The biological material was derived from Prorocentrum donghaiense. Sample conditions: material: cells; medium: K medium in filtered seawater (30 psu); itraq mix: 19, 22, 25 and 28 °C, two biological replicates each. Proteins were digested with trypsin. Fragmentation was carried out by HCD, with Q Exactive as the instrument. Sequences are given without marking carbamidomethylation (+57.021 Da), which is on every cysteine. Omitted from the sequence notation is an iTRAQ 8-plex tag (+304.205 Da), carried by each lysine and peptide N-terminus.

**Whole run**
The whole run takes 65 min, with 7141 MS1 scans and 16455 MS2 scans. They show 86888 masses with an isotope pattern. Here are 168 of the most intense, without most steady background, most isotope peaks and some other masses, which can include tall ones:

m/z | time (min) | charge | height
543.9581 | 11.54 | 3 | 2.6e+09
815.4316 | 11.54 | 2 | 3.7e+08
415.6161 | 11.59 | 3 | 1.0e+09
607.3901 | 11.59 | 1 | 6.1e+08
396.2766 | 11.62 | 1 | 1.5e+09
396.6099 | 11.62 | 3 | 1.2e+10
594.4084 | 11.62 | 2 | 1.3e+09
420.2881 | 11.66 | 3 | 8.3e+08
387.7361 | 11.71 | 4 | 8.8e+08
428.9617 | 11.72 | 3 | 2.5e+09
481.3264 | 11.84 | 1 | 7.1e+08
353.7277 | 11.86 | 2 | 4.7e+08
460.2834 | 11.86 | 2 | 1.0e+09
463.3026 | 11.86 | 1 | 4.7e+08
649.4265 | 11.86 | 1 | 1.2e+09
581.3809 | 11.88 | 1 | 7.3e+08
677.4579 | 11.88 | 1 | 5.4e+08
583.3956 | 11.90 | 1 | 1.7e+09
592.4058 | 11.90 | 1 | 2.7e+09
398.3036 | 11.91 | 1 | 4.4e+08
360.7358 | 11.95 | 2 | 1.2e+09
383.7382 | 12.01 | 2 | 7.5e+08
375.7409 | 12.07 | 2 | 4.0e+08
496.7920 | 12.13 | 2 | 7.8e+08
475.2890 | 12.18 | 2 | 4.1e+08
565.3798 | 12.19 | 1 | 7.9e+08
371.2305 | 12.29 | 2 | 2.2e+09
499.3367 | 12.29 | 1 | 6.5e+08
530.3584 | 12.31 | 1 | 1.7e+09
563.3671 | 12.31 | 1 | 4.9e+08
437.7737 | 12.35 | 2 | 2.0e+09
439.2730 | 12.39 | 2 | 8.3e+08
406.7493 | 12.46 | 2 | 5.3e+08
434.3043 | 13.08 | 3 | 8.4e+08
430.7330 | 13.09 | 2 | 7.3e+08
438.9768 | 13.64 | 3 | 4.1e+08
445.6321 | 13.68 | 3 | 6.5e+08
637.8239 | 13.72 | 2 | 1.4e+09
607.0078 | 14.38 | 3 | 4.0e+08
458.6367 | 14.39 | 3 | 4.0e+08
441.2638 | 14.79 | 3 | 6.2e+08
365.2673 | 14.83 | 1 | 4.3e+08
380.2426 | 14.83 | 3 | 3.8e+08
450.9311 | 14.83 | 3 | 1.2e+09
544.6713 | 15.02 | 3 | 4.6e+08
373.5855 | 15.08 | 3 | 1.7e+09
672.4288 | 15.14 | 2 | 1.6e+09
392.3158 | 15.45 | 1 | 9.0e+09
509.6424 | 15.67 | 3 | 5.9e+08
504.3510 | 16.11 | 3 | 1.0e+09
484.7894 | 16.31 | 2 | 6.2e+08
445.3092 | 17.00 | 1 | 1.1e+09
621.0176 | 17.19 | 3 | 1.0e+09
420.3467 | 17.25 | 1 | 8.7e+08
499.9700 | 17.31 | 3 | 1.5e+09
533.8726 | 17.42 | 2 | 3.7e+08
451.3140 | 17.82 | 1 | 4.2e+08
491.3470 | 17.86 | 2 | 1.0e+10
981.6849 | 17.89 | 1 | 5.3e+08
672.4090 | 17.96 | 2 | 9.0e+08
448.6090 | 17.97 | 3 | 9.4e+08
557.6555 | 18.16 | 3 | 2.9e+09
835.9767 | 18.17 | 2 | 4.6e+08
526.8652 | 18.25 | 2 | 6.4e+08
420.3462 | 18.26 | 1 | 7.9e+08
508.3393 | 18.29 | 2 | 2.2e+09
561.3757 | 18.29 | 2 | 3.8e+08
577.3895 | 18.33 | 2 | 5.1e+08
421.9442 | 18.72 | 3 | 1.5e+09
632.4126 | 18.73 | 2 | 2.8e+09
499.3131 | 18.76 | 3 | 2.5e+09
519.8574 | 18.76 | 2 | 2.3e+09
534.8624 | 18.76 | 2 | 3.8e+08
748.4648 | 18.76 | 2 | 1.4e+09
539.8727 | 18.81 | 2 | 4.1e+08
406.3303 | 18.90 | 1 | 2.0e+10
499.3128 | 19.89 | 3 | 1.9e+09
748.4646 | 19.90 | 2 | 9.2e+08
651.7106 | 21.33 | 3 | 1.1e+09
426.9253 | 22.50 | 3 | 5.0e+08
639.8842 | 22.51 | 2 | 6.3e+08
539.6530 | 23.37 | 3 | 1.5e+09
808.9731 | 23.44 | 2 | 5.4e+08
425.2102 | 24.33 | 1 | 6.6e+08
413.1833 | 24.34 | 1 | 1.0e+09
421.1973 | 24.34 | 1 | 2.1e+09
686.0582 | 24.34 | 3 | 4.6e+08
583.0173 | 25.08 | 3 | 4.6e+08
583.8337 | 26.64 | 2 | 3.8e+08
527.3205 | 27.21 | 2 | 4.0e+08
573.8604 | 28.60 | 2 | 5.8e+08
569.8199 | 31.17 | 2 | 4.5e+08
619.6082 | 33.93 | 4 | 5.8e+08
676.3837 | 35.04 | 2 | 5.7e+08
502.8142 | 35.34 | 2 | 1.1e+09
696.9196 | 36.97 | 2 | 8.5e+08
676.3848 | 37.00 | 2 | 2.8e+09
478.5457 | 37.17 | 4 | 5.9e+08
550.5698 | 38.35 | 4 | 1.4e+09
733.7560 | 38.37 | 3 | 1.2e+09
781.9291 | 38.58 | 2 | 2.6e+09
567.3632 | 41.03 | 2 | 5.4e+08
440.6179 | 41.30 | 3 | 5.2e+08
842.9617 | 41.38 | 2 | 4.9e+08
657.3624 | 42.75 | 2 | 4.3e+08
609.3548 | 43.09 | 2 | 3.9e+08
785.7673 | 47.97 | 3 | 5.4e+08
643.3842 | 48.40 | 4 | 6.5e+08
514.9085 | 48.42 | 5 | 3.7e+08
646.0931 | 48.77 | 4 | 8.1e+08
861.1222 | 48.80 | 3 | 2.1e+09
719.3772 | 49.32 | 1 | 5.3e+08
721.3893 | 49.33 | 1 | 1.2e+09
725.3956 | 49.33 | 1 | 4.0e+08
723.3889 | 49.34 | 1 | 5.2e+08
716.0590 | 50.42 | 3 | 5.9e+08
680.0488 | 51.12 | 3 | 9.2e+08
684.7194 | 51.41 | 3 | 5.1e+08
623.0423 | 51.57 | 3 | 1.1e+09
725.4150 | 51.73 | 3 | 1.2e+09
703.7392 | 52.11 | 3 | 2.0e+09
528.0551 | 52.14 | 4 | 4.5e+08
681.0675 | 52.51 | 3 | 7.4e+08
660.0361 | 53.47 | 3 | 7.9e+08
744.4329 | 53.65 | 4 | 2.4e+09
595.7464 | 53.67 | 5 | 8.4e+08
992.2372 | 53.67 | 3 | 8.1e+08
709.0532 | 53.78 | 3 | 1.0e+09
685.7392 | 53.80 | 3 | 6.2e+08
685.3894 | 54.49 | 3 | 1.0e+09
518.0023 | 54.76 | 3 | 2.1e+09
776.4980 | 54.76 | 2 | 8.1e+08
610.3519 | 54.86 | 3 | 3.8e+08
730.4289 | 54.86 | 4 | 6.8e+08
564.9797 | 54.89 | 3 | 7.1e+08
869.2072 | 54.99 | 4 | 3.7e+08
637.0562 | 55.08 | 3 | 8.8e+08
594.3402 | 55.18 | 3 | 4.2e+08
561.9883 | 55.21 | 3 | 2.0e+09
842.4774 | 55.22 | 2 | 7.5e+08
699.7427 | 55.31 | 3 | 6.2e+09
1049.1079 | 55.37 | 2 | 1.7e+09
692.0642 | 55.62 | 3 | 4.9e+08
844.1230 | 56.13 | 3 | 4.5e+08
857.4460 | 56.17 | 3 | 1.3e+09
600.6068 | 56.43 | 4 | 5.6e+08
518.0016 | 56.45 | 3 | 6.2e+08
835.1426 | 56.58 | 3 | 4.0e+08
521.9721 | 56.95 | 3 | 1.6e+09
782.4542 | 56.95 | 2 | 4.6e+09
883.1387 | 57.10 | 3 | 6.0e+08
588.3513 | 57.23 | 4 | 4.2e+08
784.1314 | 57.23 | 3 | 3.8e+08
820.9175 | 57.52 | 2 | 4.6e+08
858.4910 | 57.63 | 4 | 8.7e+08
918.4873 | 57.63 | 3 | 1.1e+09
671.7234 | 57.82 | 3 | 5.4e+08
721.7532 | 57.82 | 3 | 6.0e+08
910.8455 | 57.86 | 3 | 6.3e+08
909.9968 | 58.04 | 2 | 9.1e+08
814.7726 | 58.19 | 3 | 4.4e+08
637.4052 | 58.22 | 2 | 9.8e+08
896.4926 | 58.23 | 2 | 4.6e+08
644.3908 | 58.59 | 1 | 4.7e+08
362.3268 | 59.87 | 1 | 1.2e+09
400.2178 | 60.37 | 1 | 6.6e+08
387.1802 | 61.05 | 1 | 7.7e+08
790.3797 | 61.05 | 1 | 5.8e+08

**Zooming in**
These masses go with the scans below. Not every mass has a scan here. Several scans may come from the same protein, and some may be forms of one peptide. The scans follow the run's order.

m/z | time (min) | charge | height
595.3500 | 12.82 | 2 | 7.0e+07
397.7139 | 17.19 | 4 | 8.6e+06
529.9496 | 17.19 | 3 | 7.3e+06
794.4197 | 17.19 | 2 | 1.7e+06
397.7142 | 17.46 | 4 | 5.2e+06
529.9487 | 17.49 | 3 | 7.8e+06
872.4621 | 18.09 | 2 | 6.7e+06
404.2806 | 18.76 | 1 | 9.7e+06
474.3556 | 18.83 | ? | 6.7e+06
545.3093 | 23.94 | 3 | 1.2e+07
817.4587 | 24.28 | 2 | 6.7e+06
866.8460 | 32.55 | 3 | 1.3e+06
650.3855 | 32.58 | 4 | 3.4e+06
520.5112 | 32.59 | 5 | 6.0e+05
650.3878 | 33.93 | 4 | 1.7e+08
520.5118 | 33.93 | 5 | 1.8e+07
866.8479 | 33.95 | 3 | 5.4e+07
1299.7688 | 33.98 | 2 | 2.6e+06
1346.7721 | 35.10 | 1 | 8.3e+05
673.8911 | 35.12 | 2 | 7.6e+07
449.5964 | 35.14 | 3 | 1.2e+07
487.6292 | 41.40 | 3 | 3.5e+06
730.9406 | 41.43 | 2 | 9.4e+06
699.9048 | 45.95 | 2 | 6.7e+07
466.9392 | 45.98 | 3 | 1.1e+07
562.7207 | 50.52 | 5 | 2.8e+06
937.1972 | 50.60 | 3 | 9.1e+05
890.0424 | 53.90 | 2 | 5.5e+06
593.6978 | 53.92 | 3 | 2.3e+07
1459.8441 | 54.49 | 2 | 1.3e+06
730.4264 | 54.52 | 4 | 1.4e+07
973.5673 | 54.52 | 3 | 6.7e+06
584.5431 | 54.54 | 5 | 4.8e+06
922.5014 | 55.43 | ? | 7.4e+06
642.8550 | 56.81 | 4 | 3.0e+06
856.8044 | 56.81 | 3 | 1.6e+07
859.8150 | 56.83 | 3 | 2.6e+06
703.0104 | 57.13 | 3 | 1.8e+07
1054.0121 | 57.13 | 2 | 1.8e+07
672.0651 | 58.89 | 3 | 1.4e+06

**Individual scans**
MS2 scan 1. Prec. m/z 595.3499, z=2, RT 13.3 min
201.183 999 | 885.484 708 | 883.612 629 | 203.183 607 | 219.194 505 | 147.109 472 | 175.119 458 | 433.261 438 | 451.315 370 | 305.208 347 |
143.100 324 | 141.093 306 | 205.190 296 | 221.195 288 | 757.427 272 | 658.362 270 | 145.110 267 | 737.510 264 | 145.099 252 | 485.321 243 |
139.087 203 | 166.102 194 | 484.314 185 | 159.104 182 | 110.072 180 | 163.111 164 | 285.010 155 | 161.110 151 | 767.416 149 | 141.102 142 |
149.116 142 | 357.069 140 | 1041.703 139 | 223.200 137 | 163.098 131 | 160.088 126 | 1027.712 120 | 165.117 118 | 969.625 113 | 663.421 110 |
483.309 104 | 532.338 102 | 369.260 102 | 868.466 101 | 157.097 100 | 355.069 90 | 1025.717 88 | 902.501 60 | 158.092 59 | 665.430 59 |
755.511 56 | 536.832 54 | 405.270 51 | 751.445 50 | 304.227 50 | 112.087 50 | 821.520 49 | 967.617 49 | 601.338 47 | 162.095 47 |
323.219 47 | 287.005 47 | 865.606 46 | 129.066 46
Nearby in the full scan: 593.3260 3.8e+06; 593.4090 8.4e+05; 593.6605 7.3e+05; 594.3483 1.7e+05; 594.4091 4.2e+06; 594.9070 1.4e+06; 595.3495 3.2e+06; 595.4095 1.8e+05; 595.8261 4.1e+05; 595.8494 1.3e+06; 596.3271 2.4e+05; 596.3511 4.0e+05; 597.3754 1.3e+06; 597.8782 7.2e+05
Fragment annotation: 175.119 [y1]; 601.338 [y5]; 658.362 [y6]; 757.427 [y7]; 532.338 [b2]; 902.501 [b6]; 158.092 [y1-17]; 885.484 [b6-17]; 405.270 [a1]; 112.087 [immonium R-17]
First choice: QVGGQQIR (moderate)

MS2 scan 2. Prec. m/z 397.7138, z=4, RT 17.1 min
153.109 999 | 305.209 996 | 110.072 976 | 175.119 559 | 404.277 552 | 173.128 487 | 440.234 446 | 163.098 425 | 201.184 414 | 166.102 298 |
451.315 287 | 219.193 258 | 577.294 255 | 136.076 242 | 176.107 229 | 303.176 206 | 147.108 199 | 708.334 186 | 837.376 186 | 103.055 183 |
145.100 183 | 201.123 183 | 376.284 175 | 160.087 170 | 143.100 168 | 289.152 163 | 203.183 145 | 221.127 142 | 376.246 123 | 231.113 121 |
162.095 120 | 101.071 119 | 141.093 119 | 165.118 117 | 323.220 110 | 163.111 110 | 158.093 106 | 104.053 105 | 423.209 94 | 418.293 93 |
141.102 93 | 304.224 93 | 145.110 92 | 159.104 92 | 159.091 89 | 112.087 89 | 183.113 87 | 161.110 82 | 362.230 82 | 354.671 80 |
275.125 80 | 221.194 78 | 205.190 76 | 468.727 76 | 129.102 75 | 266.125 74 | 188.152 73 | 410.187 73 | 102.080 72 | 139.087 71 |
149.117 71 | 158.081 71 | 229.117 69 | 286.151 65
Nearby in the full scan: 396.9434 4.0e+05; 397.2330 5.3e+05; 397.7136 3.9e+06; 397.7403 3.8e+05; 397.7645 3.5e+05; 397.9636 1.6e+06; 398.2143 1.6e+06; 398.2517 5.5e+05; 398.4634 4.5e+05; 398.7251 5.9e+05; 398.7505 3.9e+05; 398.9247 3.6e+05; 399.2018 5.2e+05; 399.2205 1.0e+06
Fragment annotation: 175.119 [y1]; 303.176 [y2]; 440.234 [y3]; 577.294 [y4]; 289.152 [y4^2+]; 708.334 [y5]; 354.671 [y5^2+]; 837.376 [y6]; 468.727 [y7^2+]; 404.277 [b1]; 158.093 [y1-17]; 286.151 [y2-17]; 423.209 [y3-17]; 410.187 [y6-18^2+]; 376.284 [a1]; 101.071 [immonium Q]; 104.053 [immonium M]; 110.072 [immonium H]; 112.087 [immonium R-17]
First choice: VFTVEMHHQR (very high)

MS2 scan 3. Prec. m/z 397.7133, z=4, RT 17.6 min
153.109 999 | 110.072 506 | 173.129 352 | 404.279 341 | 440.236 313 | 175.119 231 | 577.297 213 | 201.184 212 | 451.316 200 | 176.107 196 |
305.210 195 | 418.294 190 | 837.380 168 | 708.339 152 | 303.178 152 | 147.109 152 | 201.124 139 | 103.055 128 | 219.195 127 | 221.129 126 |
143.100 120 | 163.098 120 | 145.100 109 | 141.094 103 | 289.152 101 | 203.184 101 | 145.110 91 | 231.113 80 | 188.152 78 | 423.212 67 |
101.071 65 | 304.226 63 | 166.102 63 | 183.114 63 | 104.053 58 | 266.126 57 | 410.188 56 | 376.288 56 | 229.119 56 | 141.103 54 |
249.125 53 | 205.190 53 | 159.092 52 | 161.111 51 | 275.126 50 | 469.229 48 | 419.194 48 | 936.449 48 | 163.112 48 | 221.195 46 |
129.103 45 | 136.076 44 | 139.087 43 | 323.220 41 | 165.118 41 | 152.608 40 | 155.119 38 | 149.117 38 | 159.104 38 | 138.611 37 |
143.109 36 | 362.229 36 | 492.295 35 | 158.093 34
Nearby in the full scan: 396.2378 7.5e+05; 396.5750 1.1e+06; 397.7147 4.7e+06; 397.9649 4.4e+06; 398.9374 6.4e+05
Same precursor as scan 2 and at about the same time. The peaks in common include scan 2's b1, y1, y2, y3, y4, y4^2+, y5 and y6.
Fragment annotation: 175.119 [y1]; 303.178 [y2]; 440.236 [y3]; 577.297 [y4]; 289.152 [y4^2+]; 708.339 [y5]; 837.380 [y6]; 419.194 [y6^2+]; 936.449 [y7]; 404.279 [b1]; 158.093 [y1-17]; 423.212 [y3-17]; 410.188 [y6-18^2+]; 376.288 [a1]; 101.071 [immonium Q]; 104.053 [immonium M]; 110.072 [immonium H]
First choice: VFTVEMHHQR (very high)

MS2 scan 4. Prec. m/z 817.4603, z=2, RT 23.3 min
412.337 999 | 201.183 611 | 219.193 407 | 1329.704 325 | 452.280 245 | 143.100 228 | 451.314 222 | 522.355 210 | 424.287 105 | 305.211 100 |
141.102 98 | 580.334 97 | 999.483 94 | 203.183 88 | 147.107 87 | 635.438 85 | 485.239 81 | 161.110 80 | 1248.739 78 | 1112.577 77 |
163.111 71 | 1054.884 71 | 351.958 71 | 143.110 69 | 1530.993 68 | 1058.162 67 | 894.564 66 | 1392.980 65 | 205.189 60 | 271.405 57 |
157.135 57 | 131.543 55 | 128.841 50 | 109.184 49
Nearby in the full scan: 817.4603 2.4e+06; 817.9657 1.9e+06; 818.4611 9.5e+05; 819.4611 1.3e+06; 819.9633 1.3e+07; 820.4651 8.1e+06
Fragment annotation: 451.314 [y1]; 522.355 [y2]; 635.438 [y3]; 894.564 [y6]; 452.280 [b1]; 580.334 [b2]; 999.483 [b6]; 1112.577 [b7]; 424.287 [a1]; 305.211 [cleaved tag]
First choice: FQCSTAIAK (very high)

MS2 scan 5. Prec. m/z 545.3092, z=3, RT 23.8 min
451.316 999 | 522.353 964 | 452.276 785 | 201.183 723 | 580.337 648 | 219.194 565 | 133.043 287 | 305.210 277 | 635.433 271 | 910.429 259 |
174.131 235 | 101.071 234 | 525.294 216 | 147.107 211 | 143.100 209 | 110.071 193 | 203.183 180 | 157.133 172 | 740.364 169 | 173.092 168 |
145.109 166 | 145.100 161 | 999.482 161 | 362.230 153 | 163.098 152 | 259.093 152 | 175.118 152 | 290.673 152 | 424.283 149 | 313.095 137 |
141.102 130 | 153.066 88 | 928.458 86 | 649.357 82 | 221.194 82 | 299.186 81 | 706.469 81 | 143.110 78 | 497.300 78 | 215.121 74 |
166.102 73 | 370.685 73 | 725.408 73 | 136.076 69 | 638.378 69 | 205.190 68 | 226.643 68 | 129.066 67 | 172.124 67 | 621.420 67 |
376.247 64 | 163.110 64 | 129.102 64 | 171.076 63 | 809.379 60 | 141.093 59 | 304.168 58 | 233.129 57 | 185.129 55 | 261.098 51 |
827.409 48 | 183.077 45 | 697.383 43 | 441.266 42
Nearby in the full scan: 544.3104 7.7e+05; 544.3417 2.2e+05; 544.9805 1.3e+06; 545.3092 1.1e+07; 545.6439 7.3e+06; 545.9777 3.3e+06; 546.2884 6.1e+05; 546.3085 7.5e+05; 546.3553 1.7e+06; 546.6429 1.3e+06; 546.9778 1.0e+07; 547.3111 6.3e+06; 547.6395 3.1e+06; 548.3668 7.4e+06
The same neutral mass as scan 4, at another charge and at about the same time. Recurring here: scan 4's b1, b2, b6, y1, y2 and y3.
Fragment annotation: 451.316 [y1]; 522.353 [y2]; 635.433 [y3]; 706.469 [y4]; 452.276 [b1]; 580.337 [b2]; 740.364 [b3]; 827.409 [b4]; 928.458 [b5]; 999.482 [b6]; 809.379 [b4-18]; 910.429 [b5-18]; 424.283 [a1]; 157.133 [AI-28 internal]; 173.092 [TA internal]; 185.129 [AI internal]; 101.071 [immonium Q]; 133.043 [immonium C(cam)]; 305.210 [cleaved tag]
First choice: FQCSTAIAK (very high)

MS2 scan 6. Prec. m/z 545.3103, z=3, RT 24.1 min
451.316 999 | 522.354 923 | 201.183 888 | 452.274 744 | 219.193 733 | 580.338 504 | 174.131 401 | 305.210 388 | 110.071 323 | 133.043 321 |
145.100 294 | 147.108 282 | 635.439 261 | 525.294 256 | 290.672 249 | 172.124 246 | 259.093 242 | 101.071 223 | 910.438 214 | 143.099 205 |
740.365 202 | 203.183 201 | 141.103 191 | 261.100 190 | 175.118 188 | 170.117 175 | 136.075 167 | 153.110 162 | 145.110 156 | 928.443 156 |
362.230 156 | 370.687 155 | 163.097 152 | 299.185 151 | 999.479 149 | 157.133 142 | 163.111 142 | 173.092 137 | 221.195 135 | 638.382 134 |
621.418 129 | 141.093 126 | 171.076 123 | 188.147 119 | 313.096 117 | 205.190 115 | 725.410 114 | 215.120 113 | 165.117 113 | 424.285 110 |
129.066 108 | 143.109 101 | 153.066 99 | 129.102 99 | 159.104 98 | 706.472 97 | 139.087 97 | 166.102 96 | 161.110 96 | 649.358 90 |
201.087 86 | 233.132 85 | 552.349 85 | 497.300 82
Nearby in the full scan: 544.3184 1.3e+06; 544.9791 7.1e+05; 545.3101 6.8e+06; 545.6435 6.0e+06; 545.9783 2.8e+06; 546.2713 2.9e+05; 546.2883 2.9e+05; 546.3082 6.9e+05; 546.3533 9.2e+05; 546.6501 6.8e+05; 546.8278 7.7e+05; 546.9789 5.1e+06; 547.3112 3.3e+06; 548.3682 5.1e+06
Same neutral mass as scan 4, in a different charge state. Recurring here: scan 4's b1, b2, b6, y1, y2 and y3.
Fragment annotation: 451.316 [y1]; 522.354 [y2]; 635.439 [y3]; 706.472 [y4]; 452.274 [b1]; 580.338 [b2]; 740.365 [b3]; 928.443 [b5]; 999.479 [b6]; 910.438 [b5-18]; 424.285 [a1]; 552.349 [a2]; 101.071 [immonium Q]; 133.043 [immonium C(cam)]; 305.210 [cleaved tag]
First choice: FQCSTAIAK (very high)

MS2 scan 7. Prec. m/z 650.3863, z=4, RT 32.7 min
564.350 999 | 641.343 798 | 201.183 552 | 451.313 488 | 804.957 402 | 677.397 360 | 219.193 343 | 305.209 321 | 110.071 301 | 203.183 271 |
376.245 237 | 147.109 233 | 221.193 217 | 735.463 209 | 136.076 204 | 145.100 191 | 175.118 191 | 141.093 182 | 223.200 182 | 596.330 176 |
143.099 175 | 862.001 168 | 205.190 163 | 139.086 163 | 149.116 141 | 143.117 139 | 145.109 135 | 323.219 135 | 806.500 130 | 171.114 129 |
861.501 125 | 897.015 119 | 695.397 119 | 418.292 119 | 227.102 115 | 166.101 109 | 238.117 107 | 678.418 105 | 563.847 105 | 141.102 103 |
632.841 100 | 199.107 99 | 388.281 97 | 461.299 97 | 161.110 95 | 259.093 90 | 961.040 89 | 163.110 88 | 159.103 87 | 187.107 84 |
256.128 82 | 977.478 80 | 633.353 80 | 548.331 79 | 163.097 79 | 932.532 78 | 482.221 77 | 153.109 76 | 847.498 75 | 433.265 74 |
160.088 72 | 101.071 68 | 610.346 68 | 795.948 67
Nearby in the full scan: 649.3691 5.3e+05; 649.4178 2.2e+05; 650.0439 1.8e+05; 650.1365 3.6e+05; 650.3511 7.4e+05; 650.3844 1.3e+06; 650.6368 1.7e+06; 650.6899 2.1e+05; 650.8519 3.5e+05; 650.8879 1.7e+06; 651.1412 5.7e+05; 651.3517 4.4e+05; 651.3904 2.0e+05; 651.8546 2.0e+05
Fragment annotation: 451.313 [y1]; 735.463 [y4]; 806.500 [y5]; 376.245 [b1]; 433.265 [b2]; 596.330 [b3]; 695.397 [b4]; 564.350 [b5^2+]; 677.397 [b7^2+]; 804.957 [b10^2+]; 861.501 [b11^2+]; 897.015 [b12^2+]; 932.532 [b13^2+]; 961.040 [b14^2+]; 548.331 [y2-17]; 795.948 [b10-18^2+]; 238.117 [PTG-18 internal]; 256.128 [PTG internal]; 482.221 [PEPTG internal]; 136.076 [immonium Y]; 305.209 [cleaved tag]; 862.001 [b11^2+ 13C]
First choice: AGYVKPEPTGLAAGLNK (very high)

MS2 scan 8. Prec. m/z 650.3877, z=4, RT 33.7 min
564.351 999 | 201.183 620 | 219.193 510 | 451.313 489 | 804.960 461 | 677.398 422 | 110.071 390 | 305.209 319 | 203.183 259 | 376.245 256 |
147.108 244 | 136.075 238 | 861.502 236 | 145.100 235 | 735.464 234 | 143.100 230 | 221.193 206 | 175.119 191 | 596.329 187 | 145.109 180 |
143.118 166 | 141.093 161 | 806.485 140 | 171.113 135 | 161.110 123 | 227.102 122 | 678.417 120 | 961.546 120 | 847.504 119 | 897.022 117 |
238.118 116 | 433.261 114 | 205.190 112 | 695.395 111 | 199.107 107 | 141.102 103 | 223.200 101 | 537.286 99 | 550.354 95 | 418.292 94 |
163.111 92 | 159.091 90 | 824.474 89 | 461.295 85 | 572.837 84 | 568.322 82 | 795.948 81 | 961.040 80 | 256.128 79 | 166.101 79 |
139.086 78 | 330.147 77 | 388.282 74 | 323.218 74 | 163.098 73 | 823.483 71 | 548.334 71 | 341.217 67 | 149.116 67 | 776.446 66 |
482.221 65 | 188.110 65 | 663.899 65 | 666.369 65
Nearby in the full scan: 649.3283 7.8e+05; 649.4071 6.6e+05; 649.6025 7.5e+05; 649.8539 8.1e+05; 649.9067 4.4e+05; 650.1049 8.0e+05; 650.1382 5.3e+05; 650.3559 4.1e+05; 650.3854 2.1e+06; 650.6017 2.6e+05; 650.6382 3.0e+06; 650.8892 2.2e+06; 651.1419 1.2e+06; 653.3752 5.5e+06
Same precursor as scan 7. The peaks in common include that scan's b7^2+, b10^2+, b11^2+, b12^2+, b14^2+, y1, y4 and y5.
Fragment annotation: 451.313 [y1]; 735.464 [y4]; 806.485 [y5]; 376.245 [b1]; 433.261 [b2]; 596.329 [b3]; 695.395 [b4]; 564.351 [b5^2+]; 677.398 [b7^2+]; 776.446 [b9^2+]; 804.960 [b10^2+]; 861.502 [b11^2+]; 897.022 [b12^2+]; 961.040 [b14^2+]; 548.334 [y2-17]; 795.948 [b10-18^2+]; 238.118 [PTG-18 internal]; 256.128 [PTG internal]; 482.221 [PEPTG internal]; 136.075 [immonium Y]; 305.209 [cleaved tag]; 961.546 [b14^2+ 13C]
First choice: AGYVKPEPTGLAAGLNK (very high)

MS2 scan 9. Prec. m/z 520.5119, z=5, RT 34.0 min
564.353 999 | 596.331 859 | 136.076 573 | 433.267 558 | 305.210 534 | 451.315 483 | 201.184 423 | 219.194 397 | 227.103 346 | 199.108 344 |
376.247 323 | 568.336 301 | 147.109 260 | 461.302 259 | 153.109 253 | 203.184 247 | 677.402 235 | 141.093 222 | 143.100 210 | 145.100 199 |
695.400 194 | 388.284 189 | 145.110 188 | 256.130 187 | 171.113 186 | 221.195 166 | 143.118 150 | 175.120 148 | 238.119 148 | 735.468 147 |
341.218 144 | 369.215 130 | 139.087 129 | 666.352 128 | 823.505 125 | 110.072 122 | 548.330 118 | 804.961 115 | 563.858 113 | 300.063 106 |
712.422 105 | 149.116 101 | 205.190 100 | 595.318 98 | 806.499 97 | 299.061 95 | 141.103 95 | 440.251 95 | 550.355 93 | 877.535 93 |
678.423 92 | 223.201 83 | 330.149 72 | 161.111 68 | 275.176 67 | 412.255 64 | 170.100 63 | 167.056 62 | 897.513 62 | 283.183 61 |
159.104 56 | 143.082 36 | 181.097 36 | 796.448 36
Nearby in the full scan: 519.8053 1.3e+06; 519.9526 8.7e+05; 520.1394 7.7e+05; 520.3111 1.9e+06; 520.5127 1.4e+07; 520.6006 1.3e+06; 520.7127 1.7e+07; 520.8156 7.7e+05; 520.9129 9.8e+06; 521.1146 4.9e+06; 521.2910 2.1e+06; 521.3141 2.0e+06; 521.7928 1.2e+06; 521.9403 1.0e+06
The same neutral mass as scan 8, at another charge and at about the same time. Shared peaks include that scan's b3, b4, b5^2+, b7^2+, b10^2+, y1, y4 and y5.
Fragment annotation: 451.315 [y1]; 283.183 [y2^2+]; 735.468 [y4]; 806.499 [y5]; 877.535 [y6]; 376.247 [b1]; 433.267 [b2]; 596.331 [b3]; 695.400 [b4]; 564.353 [b5^2+]; 677.402 [b7^2+]; 804.961 [b10^2+]; 548.330 [y2-17]; 796.448 [b10-17^2+]; 568.336 [a3]; 143.082 [AA internal]; 143.118 [GL-28 internal]; 171.113 [GL internal]; 181.097 [PT-18 internal]; 199.108 [PT internal]; 227.103 [PE internal]; 238.119 [PTG-18 internal]; 256.130 [PTG internal]; 440.251 [PTGLA internal]; 136.076 [immonium Y]; 305.210 [cleaved tag]
First choice: AGYVKPEPTGLAAGLNK (very high)

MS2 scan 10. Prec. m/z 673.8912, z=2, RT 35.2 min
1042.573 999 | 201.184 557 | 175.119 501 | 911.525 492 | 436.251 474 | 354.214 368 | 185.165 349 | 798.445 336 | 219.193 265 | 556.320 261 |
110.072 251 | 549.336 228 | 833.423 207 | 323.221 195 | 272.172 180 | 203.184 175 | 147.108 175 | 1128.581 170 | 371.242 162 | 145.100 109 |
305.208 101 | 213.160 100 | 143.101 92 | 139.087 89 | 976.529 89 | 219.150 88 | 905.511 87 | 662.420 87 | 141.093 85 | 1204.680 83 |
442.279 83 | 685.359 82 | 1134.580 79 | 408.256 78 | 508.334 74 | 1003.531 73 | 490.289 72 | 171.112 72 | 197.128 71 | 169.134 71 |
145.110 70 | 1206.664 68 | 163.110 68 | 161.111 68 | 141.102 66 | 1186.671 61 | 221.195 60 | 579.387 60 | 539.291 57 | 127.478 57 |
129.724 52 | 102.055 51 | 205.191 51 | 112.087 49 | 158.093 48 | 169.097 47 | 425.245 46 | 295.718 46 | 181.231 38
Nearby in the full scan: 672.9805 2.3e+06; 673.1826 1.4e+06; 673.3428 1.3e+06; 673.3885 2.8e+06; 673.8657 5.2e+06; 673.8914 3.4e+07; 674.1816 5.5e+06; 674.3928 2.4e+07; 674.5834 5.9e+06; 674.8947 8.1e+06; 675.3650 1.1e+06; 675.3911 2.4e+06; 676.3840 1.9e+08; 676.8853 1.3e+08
Fragment annotation: 175.119 [y1]; 371.242 [y3]; 442.279 [y4]; 556.320 [y5]; 685.359 [y6]; 798.445 [y7]; 911.525 [y8]; 436.251 [b1]; 549.336 [b2]; 662.420 [b3]; 905.511 [b5]; 976.529 [b6]; 158.093 [y1-17]; 354.214 [y3-17]; 425.245 [y4-17]; 539.291 [y5-17]; 408.256 [a1]; 102.055 [immonium E]; 112.087 [immonium R-17]
First choice: MILENAPVR (very high)

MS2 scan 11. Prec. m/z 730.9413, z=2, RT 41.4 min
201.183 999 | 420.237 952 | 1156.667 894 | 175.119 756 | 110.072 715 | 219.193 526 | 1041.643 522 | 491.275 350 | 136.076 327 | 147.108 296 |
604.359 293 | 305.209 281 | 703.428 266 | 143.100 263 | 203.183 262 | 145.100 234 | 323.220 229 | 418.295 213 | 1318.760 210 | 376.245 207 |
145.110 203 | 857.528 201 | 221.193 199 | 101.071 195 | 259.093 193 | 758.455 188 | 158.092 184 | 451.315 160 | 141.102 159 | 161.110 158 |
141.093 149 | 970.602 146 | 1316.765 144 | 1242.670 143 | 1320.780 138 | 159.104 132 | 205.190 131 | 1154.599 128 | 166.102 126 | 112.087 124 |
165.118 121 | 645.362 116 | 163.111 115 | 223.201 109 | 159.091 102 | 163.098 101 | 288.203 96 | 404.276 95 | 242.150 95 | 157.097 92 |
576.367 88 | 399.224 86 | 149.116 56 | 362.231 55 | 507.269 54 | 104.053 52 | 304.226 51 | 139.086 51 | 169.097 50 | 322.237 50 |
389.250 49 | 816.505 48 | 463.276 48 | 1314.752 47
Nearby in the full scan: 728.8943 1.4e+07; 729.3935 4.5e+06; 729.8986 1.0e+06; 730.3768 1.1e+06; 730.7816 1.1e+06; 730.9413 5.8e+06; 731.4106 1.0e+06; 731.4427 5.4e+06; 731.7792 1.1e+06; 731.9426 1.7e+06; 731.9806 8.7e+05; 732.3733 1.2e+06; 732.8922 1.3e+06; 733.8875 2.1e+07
Fragment annotation: 175.119 [y1]; 288.203 [y2]; 389.250 [y3]; 645.362 [y5]; 758.455 [y6]; 857.528 [y7]; 970.602 [y8]; 1041.643 [y9]; 420.237 [b1]; 491.275 [b2]; 604.359 [b3]; 703.428 [b4]; 816.505 [b5]; 158.092 [y1-17]; 1156.667 [b8-17]; 463.276 [a2]; 576.367 [a3]; 101.071 [immonium Q]; 112.087 [immonium R-17]; 305.209 [cleaved tag]
First choice: DALVLQQTLR (very high)

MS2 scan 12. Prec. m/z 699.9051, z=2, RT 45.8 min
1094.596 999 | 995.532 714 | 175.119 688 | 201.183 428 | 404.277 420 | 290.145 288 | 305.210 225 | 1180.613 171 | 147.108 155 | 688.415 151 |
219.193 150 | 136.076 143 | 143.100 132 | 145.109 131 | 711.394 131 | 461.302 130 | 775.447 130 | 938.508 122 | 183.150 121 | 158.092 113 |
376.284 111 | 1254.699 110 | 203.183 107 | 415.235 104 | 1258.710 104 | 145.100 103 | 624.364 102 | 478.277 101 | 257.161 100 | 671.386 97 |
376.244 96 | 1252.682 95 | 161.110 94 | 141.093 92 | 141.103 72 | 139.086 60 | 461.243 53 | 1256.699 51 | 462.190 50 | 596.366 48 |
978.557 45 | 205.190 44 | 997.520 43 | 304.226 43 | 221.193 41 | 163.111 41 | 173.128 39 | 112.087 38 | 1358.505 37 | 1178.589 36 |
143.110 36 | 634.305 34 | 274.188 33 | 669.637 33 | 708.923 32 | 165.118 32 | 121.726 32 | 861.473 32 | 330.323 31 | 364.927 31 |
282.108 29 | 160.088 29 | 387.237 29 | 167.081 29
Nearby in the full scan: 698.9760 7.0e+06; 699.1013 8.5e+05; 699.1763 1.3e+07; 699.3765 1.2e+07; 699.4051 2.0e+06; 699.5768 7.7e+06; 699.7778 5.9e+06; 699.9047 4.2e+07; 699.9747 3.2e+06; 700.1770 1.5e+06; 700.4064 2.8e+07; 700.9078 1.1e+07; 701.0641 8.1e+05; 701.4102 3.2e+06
Fragment annotation: 175.119 [y1]; 274.188 [y2]; 478.277 [y4]; 688.415 [y6]; 775.447 [y7]; 938.508 [y8]; 995.532 [y9]; 404.277 [b1]; 461.302 [b2]; 624.364 [b3]; 711.394 [b4]; 978.557 [b7]; 158.092 [y1-17]; 257.161 [y2-17]; 671.386 [y6-17]; 376.284 [a1]; 596.366 [a3]; 415.235 [PIGF internal]; 112.087 [immonium R-17]; 136.076 [immonium Y]; 305.210 [cleaved tag]
First choice: VGYSPIGFVR (very high)

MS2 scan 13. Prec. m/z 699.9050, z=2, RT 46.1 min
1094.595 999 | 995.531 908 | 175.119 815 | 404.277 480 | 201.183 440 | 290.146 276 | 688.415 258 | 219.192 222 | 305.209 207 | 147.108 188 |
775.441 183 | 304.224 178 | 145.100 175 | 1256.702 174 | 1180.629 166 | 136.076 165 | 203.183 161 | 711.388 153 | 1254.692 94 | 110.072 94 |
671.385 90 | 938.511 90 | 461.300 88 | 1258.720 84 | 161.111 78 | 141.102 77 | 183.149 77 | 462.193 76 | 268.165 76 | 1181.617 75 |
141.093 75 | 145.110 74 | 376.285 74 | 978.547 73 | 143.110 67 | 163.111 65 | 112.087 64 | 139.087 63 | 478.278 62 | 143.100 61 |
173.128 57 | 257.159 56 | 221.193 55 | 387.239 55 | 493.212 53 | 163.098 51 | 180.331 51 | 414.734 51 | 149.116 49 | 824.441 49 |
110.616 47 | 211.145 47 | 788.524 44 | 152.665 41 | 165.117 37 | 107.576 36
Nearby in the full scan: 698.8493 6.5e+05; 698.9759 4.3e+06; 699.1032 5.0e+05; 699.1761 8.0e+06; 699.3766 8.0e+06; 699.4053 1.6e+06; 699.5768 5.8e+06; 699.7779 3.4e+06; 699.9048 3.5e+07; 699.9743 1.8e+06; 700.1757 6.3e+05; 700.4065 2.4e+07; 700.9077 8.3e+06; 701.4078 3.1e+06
Same precursor as scan 12 and at about the same time. Recurring here: scan 12's b4, b7, y1, y4, y6, y7, y8 and y9.
Fragment annotation: 175.119 [y1]; 478.278 [y4]; 688.415 [y6]; 775.441 [y7]; 938.511 [y8]; 995.531 [y9]; 404.277 [b1]; 461.300 [b2]; 711.388 [b4]; 978.547 [b7]; 257.159 [y2-17]; 671.385 [y6-17]; 376.285 [a1]; 183.149 [PI-28 internal]; 211.145 [PI internal]; 268.165 [PIG internal]; 112.087 [immonium R-17]; 136.076 [immonium Y]
First choice: VGYSPIGFVR (very high)

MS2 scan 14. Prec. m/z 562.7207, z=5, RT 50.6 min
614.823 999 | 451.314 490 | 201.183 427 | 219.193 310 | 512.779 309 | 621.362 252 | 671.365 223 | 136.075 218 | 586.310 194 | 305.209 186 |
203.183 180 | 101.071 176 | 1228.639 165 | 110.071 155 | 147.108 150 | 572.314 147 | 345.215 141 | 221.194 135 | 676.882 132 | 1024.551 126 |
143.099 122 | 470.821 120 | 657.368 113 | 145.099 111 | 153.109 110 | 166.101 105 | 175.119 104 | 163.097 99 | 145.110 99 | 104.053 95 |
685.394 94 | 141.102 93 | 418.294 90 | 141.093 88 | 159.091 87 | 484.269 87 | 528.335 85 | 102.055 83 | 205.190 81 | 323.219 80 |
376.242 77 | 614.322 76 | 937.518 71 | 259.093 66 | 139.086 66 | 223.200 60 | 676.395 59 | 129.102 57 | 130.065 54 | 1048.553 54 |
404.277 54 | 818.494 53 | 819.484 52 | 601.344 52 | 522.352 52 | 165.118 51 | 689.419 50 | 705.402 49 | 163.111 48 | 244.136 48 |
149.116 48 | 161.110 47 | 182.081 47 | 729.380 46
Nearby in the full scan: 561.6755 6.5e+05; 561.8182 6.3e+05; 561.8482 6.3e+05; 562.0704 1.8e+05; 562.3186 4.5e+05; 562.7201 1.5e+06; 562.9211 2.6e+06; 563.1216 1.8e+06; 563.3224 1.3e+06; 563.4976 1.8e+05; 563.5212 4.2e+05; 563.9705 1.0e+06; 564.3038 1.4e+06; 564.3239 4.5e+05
Fragment annotation: 451.314 [y1]; 470.821 [y3^2+]; 528.335 [y4^2+]; 621.362 [y6^2+]; 685.394 [y7^2+]; 689.419 [b3]; 345.215 [b3^2+]; 484.269 [b5^2+]; 1024.551 [b6]; 512.779 [b6^2+]; 586.310 [b7^2+]; 1228.639 [b8]; 614.823 [b8^2+]; 671.365 [b9^2+]; 676.395 [y7-18^2+]; 676.882 [y7-17^2+]; 101.071 [immonium Q]; 102.055 [immonium E]; 104.053 [immonium M]; 305.209 [cleaved tag]
First choice: RLDFMGFGLVQGEDGKK (very high)

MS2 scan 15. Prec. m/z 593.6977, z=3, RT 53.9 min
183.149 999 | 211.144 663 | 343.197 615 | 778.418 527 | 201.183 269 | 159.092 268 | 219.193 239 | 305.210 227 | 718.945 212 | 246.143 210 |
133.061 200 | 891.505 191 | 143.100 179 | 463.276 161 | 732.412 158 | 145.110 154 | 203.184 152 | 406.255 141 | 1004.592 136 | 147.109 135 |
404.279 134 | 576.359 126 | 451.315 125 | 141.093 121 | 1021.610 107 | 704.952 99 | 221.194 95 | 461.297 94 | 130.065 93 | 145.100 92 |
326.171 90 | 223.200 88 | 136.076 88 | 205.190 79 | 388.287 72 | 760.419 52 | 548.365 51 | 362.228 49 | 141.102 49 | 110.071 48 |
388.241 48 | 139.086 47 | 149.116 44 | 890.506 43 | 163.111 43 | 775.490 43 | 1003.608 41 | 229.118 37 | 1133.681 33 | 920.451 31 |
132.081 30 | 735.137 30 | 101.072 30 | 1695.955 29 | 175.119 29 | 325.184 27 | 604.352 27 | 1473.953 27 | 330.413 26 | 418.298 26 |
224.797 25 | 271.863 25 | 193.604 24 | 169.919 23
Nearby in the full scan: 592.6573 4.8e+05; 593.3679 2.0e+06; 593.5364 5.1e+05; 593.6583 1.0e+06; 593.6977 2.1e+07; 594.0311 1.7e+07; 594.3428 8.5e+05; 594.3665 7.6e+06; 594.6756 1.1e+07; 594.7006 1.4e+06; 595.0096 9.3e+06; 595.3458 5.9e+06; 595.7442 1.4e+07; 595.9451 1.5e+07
Fragment annotation: 133.061 [y1]; 246.143 [y2]; 343.197 [y3]; 775.490 [y4]; 406.255 [b1]; 463.276 [b2]; 576.359 [b3]; 778.418 [b5]; 891.505 [b6]; 1004.592 [b7]; 718.945 [b8^2+]; 229.118 [y2-17]; 325.184 [y3-18]; 326.171 [y3-17]; 760.419 [b5-18]; 548.365 [a3]; 305.210 [cleaved tag]
First choice: TGLSDLLKPLN (very high)

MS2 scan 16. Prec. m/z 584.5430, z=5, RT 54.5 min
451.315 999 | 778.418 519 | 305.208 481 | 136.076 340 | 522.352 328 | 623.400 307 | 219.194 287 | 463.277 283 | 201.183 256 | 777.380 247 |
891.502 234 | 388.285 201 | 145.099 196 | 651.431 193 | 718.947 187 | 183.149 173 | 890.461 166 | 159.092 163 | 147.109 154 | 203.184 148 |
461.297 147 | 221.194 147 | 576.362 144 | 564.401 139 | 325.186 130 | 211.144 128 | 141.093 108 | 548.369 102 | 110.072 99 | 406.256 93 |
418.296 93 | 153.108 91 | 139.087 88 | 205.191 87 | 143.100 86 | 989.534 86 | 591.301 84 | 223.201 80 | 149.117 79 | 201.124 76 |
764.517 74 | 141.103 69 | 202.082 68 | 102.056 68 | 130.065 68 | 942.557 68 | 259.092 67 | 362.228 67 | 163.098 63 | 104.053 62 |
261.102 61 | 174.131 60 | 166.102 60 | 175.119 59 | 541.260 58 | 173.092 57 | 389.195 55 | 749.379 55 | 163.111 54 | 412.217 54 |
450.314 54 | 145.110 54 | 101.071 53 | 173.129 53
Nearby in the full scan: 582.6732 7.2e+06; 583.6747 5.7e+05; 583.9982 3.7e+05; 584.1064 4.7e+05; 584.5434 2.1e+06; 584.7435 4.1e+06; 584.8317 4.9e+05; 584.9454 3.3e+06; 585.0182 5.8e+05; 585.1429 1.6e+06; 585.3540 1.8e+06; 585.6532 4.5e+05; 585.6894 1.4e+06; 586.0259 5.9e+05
Relative to scan 15, this peptide measures about 1139.61 Da heavier. Shared peaks include scan 15's b1, b2, b3, b5, b6 and b8^2+.
Fragment annotation: 451.315 [y1]; 522.352 [y2]; 623.400 [y3]; 942.557 [y6]; 406.256 [b1]; 463.277 [b2]; 576.362 [b3]; 778.418 [b5]; 891.502 [b6]; 718.947 [b8^2+]; 548.369 [a3]; 325.186 [PLN internal]; 412.217 [PLNS internal]; 541.260 [PLNSE internal]; 102.056 [immonium E]; 136.076 [immonium Y]; 305.208 [cleaved tag]
First choice: TGLSDLLKPLNSEYGVTAK (very high)

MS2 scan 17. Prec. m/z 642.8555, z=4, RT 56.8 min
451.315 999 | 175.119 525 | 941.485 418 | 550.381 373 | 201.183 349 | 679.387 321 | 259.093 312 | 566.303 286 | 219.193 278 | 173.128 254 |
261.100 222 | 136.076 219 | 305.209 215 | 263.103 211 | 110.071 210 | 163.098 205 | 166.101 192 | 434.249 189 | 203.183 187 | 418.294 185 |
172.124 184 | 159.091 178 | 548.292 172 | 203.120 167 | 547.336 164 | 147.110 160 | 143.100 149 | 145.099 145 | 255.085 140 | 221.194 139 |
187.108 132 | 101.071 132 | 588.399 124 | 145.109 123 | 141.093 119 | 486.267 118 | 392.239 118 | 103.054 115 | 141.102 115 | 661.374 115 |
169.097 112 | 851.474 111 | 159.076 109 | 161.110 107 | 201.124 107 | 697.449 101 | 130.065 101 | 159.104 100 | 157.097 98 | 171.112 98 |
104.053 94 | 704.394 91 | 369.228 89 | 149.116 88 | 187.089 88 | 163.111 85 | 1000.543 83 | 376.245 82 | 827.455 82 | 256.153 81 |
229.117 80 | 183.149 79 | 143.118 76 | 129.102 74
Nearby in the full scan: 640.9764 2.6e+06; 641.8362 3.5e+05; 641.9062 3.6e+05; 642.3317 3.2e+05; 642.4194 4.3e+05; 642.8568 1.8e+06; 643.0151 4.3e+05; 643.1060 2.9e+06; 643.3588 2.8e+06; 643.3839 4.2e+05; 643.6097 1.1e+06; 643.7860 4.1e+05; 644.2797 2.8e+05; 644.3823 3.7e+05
Fragment annotation: 451.315 [y1]; 550.381 [y2]; 697.449 [y3]; 392.239 [b1]; 566.303 [b3]; 679.387 [b4]; 941.485 [b6]; 548.292 [b3-18]; 661.374 [b4-18]; 305.209 [cleaved tag]
First choice: SSSIFDVSAGISLSDTFVK (high)

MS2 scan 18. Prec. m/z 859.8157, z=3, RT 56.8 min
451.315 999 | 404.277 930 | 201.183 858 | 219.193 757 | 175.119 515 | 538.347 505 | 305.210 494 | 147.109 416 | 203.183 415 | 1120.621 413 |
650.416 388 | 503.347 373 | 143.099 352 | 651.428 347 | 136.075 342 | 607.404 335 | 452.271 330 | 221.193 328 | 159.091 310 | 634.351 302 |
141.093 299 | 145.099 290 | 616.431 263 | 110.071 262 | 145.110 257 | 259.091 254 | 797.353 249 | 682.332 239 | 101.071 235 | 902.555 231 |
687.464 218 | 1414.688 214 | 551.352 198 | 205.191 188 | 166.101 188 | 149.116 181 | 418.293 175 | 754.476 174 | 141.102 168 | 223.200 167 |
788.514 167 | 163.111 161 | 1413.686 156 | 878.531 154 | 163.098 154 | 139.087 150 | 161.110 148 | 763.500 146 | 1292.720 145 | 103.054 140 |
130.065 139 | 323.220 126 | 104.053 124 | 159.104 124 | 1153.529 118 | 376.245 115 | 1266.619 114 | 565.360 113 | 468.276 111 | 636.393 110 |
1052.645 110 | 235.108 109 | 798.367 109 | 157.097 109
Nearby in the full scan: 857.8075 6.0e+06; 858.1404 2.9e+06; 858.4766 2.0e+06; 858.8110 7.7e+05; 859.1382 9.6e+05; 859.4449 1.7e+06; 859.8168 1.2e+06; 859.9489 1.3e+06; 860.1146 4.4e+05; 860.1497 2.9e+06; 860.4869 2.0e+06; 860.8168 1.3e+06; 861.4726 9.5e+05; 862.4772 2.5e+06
Fragment annotation: 451.315 [y1]; 538.347 [y2]; 651.428 [y3]; 404.277 [b1]; 503.347 [b2]; 616.431 [b3]; 687.464 [b4]; 788.514 [b5]; 902.555 [b7]; 1292.720 [b11]; 634.351 [y9-18^2+]; 305.210 [cleaved tag]
First choice: VVIATGGFGADFTADSLLSK (very high)

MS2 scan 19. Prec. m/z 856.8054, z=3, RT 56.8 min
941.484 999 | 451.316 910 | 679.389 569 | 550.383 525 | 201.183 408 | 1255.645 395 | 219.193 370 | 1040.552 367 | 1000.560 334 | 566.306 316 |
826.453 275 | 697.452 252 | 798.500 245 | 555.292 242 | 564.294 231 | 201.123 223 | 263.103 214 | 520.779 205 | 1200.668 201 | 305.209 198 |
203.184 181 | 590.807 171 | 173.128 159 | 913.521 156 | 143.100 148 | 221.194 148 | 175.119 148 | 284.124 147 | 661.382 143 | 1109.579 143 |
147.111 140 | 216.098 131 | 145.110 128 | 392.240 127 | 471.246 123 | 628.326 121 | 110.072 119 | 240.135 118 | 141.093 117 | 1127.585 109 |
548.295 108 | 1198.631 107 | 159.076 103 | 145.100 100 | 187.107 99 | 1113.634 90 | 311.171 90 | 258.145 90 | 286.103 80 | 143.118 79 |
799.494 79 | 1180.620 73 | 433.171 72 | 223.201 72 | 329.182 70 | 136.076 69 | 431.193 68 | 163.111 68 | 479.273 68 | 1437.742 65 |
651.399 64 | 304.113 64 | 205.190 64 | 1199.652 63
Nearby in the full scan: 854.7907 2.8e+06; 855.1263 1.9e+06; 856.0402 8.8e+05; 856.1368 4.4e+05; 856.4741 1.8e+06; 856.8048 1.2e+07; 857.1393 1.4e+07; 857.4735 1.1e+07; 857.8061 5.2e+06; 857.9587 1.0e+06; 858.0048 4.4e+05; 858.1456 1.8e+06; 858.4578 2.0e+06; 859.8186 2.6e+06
The same neutral mass as scan 17, at another charge and at about the same time. Recurring here: scan 17's b1, b3, b4, b6, y1, y2 and y3.
Fragment annotation: 451.316 [y1]; 550.383 [y2]; 697.452 [y3]; 798.500 [y4]; 913.521 [y5]; 1000.560 [y6]; 1113.634 [y7]; 1200.668 [y8]; 392.240 [b1]; 479.273 [b2]; 566.306 [b3]; 679.389 [b4]; 826.453 [b5]; 941.484 [b6]; 1040.552 [b7]; 1127.585 [b8]; 1198.631 [b9]; 1255.645 [b10]; 548.295 [b3-18]; 661.382 [b4-18]; 1109.579 [b8-18]; 1180.620 [b9-18]; 1437.742 [b12-18]; 651.399 [a4]; 159.076 [SA internal]; 173.128 [SI-28 internal]; 187.107 [VS internal]; 201.123 [SI internal]; 216.098 [SAG internal]; 240.135 [VSA-18 internal]; 258.145 [VSA internal]; 263.103 [FD internal]; 286.103 [SDT-18 internal]; 304.113 [SDT internal]; 329.182 [SAGI internal]; 305.209 [cleaved tag]
First choice: SSSIFDVSAGISLSDTFVK (very high)

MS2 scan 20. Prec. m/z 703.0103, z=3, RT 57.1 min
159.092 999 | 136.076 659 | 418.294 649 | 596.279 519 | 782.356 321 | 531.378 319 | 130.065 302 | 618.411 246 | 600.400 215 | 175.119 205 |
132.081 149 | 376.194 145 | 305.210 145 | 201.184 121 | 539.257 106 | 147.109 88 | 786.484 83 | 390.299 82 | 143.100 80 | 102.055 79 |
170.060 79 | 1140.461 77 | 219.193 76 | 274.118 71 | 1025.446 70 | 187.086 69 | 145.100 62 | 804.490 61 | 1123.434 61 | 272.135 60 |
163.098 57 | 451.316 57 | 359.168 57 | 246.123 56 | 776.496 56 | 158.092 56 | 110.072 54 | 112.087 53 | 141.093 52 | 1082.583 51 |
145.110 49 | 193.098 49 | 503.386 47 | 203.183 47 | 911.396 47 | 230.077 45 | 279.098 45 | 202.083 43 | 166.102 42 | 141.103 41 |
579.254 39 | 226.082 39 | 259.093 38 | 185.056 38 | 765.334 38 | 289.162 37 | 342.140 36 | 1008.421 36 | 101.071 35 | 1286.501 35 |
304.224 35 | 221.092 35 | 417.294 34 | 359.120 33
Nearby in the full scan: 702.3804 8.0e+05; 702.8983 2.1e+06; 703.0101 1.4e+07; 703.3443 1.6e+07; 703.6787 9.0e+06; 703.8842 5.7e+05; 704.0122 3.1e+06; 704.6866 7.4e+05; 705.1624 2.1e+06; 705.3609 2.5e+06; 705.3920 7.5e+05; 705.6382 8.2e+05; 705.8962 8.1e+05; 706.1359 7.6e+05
Fragment annotation: 175.119 [y1]; 289.162 [y2]; 376.194 [y3]; 539.257 [y4]; 596.279 [y5]; 782.356 [y6]; 911.396 [y7]; 1025.446 [y8]; 1140.461 [y9]; 418.294 [b1]; 618.411 [b3]; 804.490 [b4]; 1082.583 [b6]; 158.092 [y1-17]; 272.135 [y2-17]; 359.168 [y3-17]; 579.254 [y5-17]; 765.334 [y6-17]; 1008.421 [y8-17]; 1123.434 [y9-17]; 1286.501 [y10-17]; 600.400 [b3-18]; 786.484 [b4-18]; 390.299 [a1]; 776.496 [a4]; 193.098 [GY-28 internal]; 202.083 [SN internal]; 221.092 [GY internal]; 230.077 [DN internal]; 279.098 [YD internal]; 359.120 [DNE internal]; 102.055 [immonium E]; 112.087 [immonium R-17]; 136.076 [immonium Y]; 159.092 [immonium W]; 305.210 [cleaved tag]
First choice: LVTWYDNEWGYSNR (very high)

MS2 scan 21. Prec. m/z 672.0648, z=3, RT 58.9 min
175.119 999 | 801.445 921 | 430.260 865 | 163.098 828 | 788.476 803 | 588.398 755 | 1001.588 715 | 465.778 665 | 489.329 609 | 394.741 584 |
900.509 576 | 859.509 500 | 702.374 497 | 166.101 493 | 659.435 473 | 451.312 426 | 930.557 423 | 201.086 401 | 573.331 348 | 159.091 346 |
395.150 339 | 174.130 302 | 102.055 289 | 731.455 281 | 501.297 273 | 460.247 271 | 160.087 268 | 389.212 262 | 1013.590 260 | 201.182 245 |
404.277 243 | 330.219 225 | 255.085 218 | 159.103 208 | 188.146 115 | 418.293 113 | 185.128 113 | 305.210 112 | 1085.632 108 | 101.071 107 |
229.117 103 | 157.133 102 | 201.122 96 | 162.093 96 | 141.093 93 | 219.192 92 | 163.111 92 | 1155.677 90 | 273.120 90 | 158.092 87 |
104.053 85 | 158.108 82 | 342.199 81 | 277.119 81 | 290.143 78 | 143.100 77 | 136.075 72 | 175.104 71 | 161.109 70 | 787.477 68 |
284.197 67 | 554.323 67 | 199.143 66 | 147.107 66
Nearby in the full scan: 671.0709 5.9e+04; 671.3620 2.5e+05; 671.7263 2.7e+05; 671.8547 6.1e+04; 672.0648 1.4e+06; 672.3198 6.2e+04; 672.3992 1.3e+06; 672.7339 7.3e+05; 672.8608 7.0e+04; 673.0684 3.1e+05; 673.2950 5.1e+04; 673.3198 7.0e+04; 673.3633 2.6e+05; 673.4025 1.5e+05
Fragment annotation: 175.119 [y1]; 418.293 [b1]; 489.329 [b2]; 659.435 [b4]; 788.476 [b5]; 859.509 [b6]; 158.092 [y1-17]; 102.055 [immonium E]; 305.210 [cleaved tag]
First choice: LAGLEAGIRFNPHRR isolated at M+3 (moderate)

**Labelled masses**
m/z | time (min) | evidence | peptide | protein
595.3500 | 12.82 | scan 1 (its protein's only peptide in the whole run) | QVGGQQIR (uncertain) | Uncharacterized protein (A0ABN9RKE2), if the peptide is right (rests on one peptide)
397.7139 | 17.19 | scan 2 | VFTVEMHHQR | Tr-type G domain-containing protein (A0ABN9TWG1)
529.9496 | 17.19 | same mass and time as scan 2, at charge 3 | VFTVEMHHQR | Tr-type G domain-containing protein (A0ABN9TWG1)
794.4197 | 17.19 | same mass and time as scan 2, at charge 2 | VFTVEMHHQR | Tr-type G domain-containing protein (A0ABN9TWG1)
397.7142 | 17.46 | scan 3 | VFTVEMHHQR | Tr-type G domain-containing protein (A0ABN9TWG1)
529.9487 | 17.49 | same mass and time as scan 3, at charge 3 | VFTVEMHHQR | Tr-type G domain-containing protein (A0ABN9TWG1)
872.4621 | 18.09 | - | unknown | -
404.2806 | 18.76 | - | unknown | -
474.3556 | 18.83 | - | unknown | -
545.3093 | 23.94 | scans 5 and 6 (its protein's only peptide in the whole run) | FQCSTAIAK | C2H2-type domain-containing protein (A0ABN9TA08) (rests on one peptide)
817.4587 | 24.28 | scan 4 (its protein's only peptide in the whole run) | FQCSTAIAK | C2H2-type domain-containing protein (A0ABN9TA08) (rests on one peptide)
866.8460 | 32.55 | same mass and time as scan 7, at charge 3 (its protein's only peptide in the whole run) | AGYVKPEPTGLAAGLNK | 60S ribosomal protein L36 (A0ABN9XRC4) (rests on one peptide)
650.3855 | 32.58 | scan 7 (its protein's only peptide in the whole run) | AGYVKPEPTGLAAGLNK | 60S ribosomal protein L36 (A0ABN9XRC4) (rests on one peptide)
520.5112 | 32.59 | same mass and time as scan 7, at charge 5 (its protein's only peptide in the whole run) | AGYVKPEPTGLAAGLNK | 60S ribosomal protein L36 (A0ABN9XRC4) (rests on one peptide)
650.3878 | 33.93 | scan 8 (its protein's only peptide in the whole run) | AGYVKPEPTGLAAGLNK | 60S ribosomal protein L36 (A0ABN9XRC4) (rests on one peptide)
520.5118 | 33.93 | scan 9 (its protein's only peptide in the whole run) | AGYVKPEPTGLAAGLNK | 60S ribosomal protein L36 (A0ABN9XRC4) (rests on one peptide)
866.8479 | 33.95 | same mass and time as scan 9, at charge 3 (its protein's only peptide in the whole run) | AGYVKPEPTGLAAGLNK | 60S ribosomal protein L36 (A0ABN9XRC4) (rests on one peptide)
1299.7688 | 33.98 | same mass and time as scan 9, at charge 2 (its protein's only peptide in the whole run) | AGYVKPEPTGLAAGLNK | 60S ribosomal protein L36 (A0ABN9XRC4) (rests on one peptide)
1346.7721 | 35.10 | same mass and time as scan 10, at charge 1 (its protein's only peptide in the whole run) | MILENAPVR | Clathrin/coatomer adaptor adaptin-like N-terminal domain-containing protein (A0ABN9X5H5) (rests on one peptide)
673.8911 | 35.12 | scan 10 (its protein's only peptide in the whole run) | MILENAPVR | Clathrin/coatomer adaptor adaptin-like N-terminal domain-containing protein (A0ABN9X5H5) (rests on one peptide)
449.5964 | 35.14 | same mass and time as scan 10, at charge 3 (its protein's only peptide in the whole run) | MILENAPVR | Clathrin/coatomer adaptor adaptin-like N-terminal domain-containing protein (A0ABN9X5H5) (rests on one peptide)
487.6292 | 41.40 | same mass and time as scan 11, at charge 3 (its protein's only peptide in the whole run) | DALVLQQTLR | Uncharacterized protein (A0ABN9VX90) (rests on one peptide)
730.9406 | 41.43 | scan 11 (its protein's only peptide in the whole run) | DALVLQQTLR | Uncharacterized protein (A0ABN9VX90) (rests on one peptide)
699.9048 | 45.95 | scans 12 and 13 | VGYSPIGFVR | Tr-type G domain-containing protein (A0ABN9TWG1)
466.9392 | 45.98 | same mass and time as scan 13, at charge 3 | VGYSPIGFVR | Tr-type G domain-containing protein (A0ABN9TWG1)
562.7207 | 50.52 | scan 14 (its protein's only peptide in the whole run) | RLDFMGFGLVQGEDGKK | arginine--tRNA ligase (A0ABN9T8K6) (rests on one peptide)
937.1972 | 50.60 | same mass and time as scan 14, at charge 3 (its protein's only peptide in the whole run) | RLDFMGFGLVQGEDGKK | arginine--tRNA ligase (A0ABN9T8K6) (rests on one peptide)
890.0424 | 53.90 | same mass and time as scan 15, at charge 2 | TGLSDLLKPLN | Photosystem I reaction center subunit IX (A0ABN9X4G8)
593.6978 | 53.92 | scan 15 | TGLSDLLKPLN | Photosystem I reaction center subunit IX (A0ABN9X4G8)
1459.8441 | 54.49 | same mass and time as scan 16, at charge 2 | TGLSDLLKPLNSEYGVTAK | Photosystem I reaction center subunit IX (A0ABN9X4G8)
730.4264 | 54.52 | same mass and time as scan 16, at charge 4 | TGLSDLLKPLNSEYGVTAK | Photosystem I reaction center subunit IX (A0ABN9X4G8)
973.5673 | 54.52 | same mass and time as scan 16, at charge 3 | TGLSDLLKPLNSEYGVTAK | Photosystem I reaction center subunit IX (A0ABN9X4G8)
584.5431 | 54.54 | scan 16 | TGLSDLLKPLNSEYGVTAK | Photosystem I reaction center subunit IX (A0ABN9X4G8)
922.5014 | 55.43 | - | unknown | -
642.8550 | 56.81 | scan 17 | SSSIFDVSAGISLSDTFVK | a variant or close relative of Glyceraldehyde-3-phosphate dehydrogenase (A0ABN9TLY5)
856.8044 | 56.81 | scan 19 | SSSIFDVSAGISLSDTFVK | a variant or close relative of Glyceraldehyde-3-phosphate dehydrogenase (A0ABN9TLY5)
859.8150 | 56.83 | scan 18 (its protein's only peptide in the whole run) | VVIATGGFGADFTADSLLSK | FAD-dependent oxidoreductase 2 FAD-binding domain-containing protein (A0ABN9T2R5) (rests on one peptide)
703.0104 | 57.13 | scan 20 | LVTWYDNEWGYSNR | a variant or close relative of Glyceraldehyde-3-phosphate dehydrogenase (A0ABN9TLY5)
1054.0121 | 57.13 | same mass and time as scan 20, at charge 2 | LVTWYDNEWGYSNR | a variant or close relative of Glyceraldehyde-3-phosphate dehydrogenase (A0ABN9TLY5)
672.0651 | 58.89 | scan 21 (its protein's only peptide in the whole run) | LAGLEAGIRFNPHRR isolated at M+3 (uncertain) | hydroxymethylbilane synthase (A0ABN9RB04), if the peptide is right (rests on one peptide)

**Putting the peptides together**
- Scans 2, 3, 12 and 13: 2 peptides of Tr-type G domain-containing protein (PCOR1329_LOCUS42664, A0ABN9TWG1, Prorocentrum cordatum). These scans cover residues 793-802 and 860-869 of its 2461 residues.
- Scans 15 and 16: 2 peptides of Photosystem I reaction center subunit IX (PCOR1329_LOCUS72479, A0ABN9X4G8, Prorocentrum cordatum). These scans cover residues 69-87 of its 143 residues.
- Scans 17, 19 and 20: 2 peptides of Glyceraldehyde-3-phosphate dehydrogenase (PCOR1329_LOCUS39799, A0ABN9TLY5, Prorocentrum cordatum) or of its close relatives.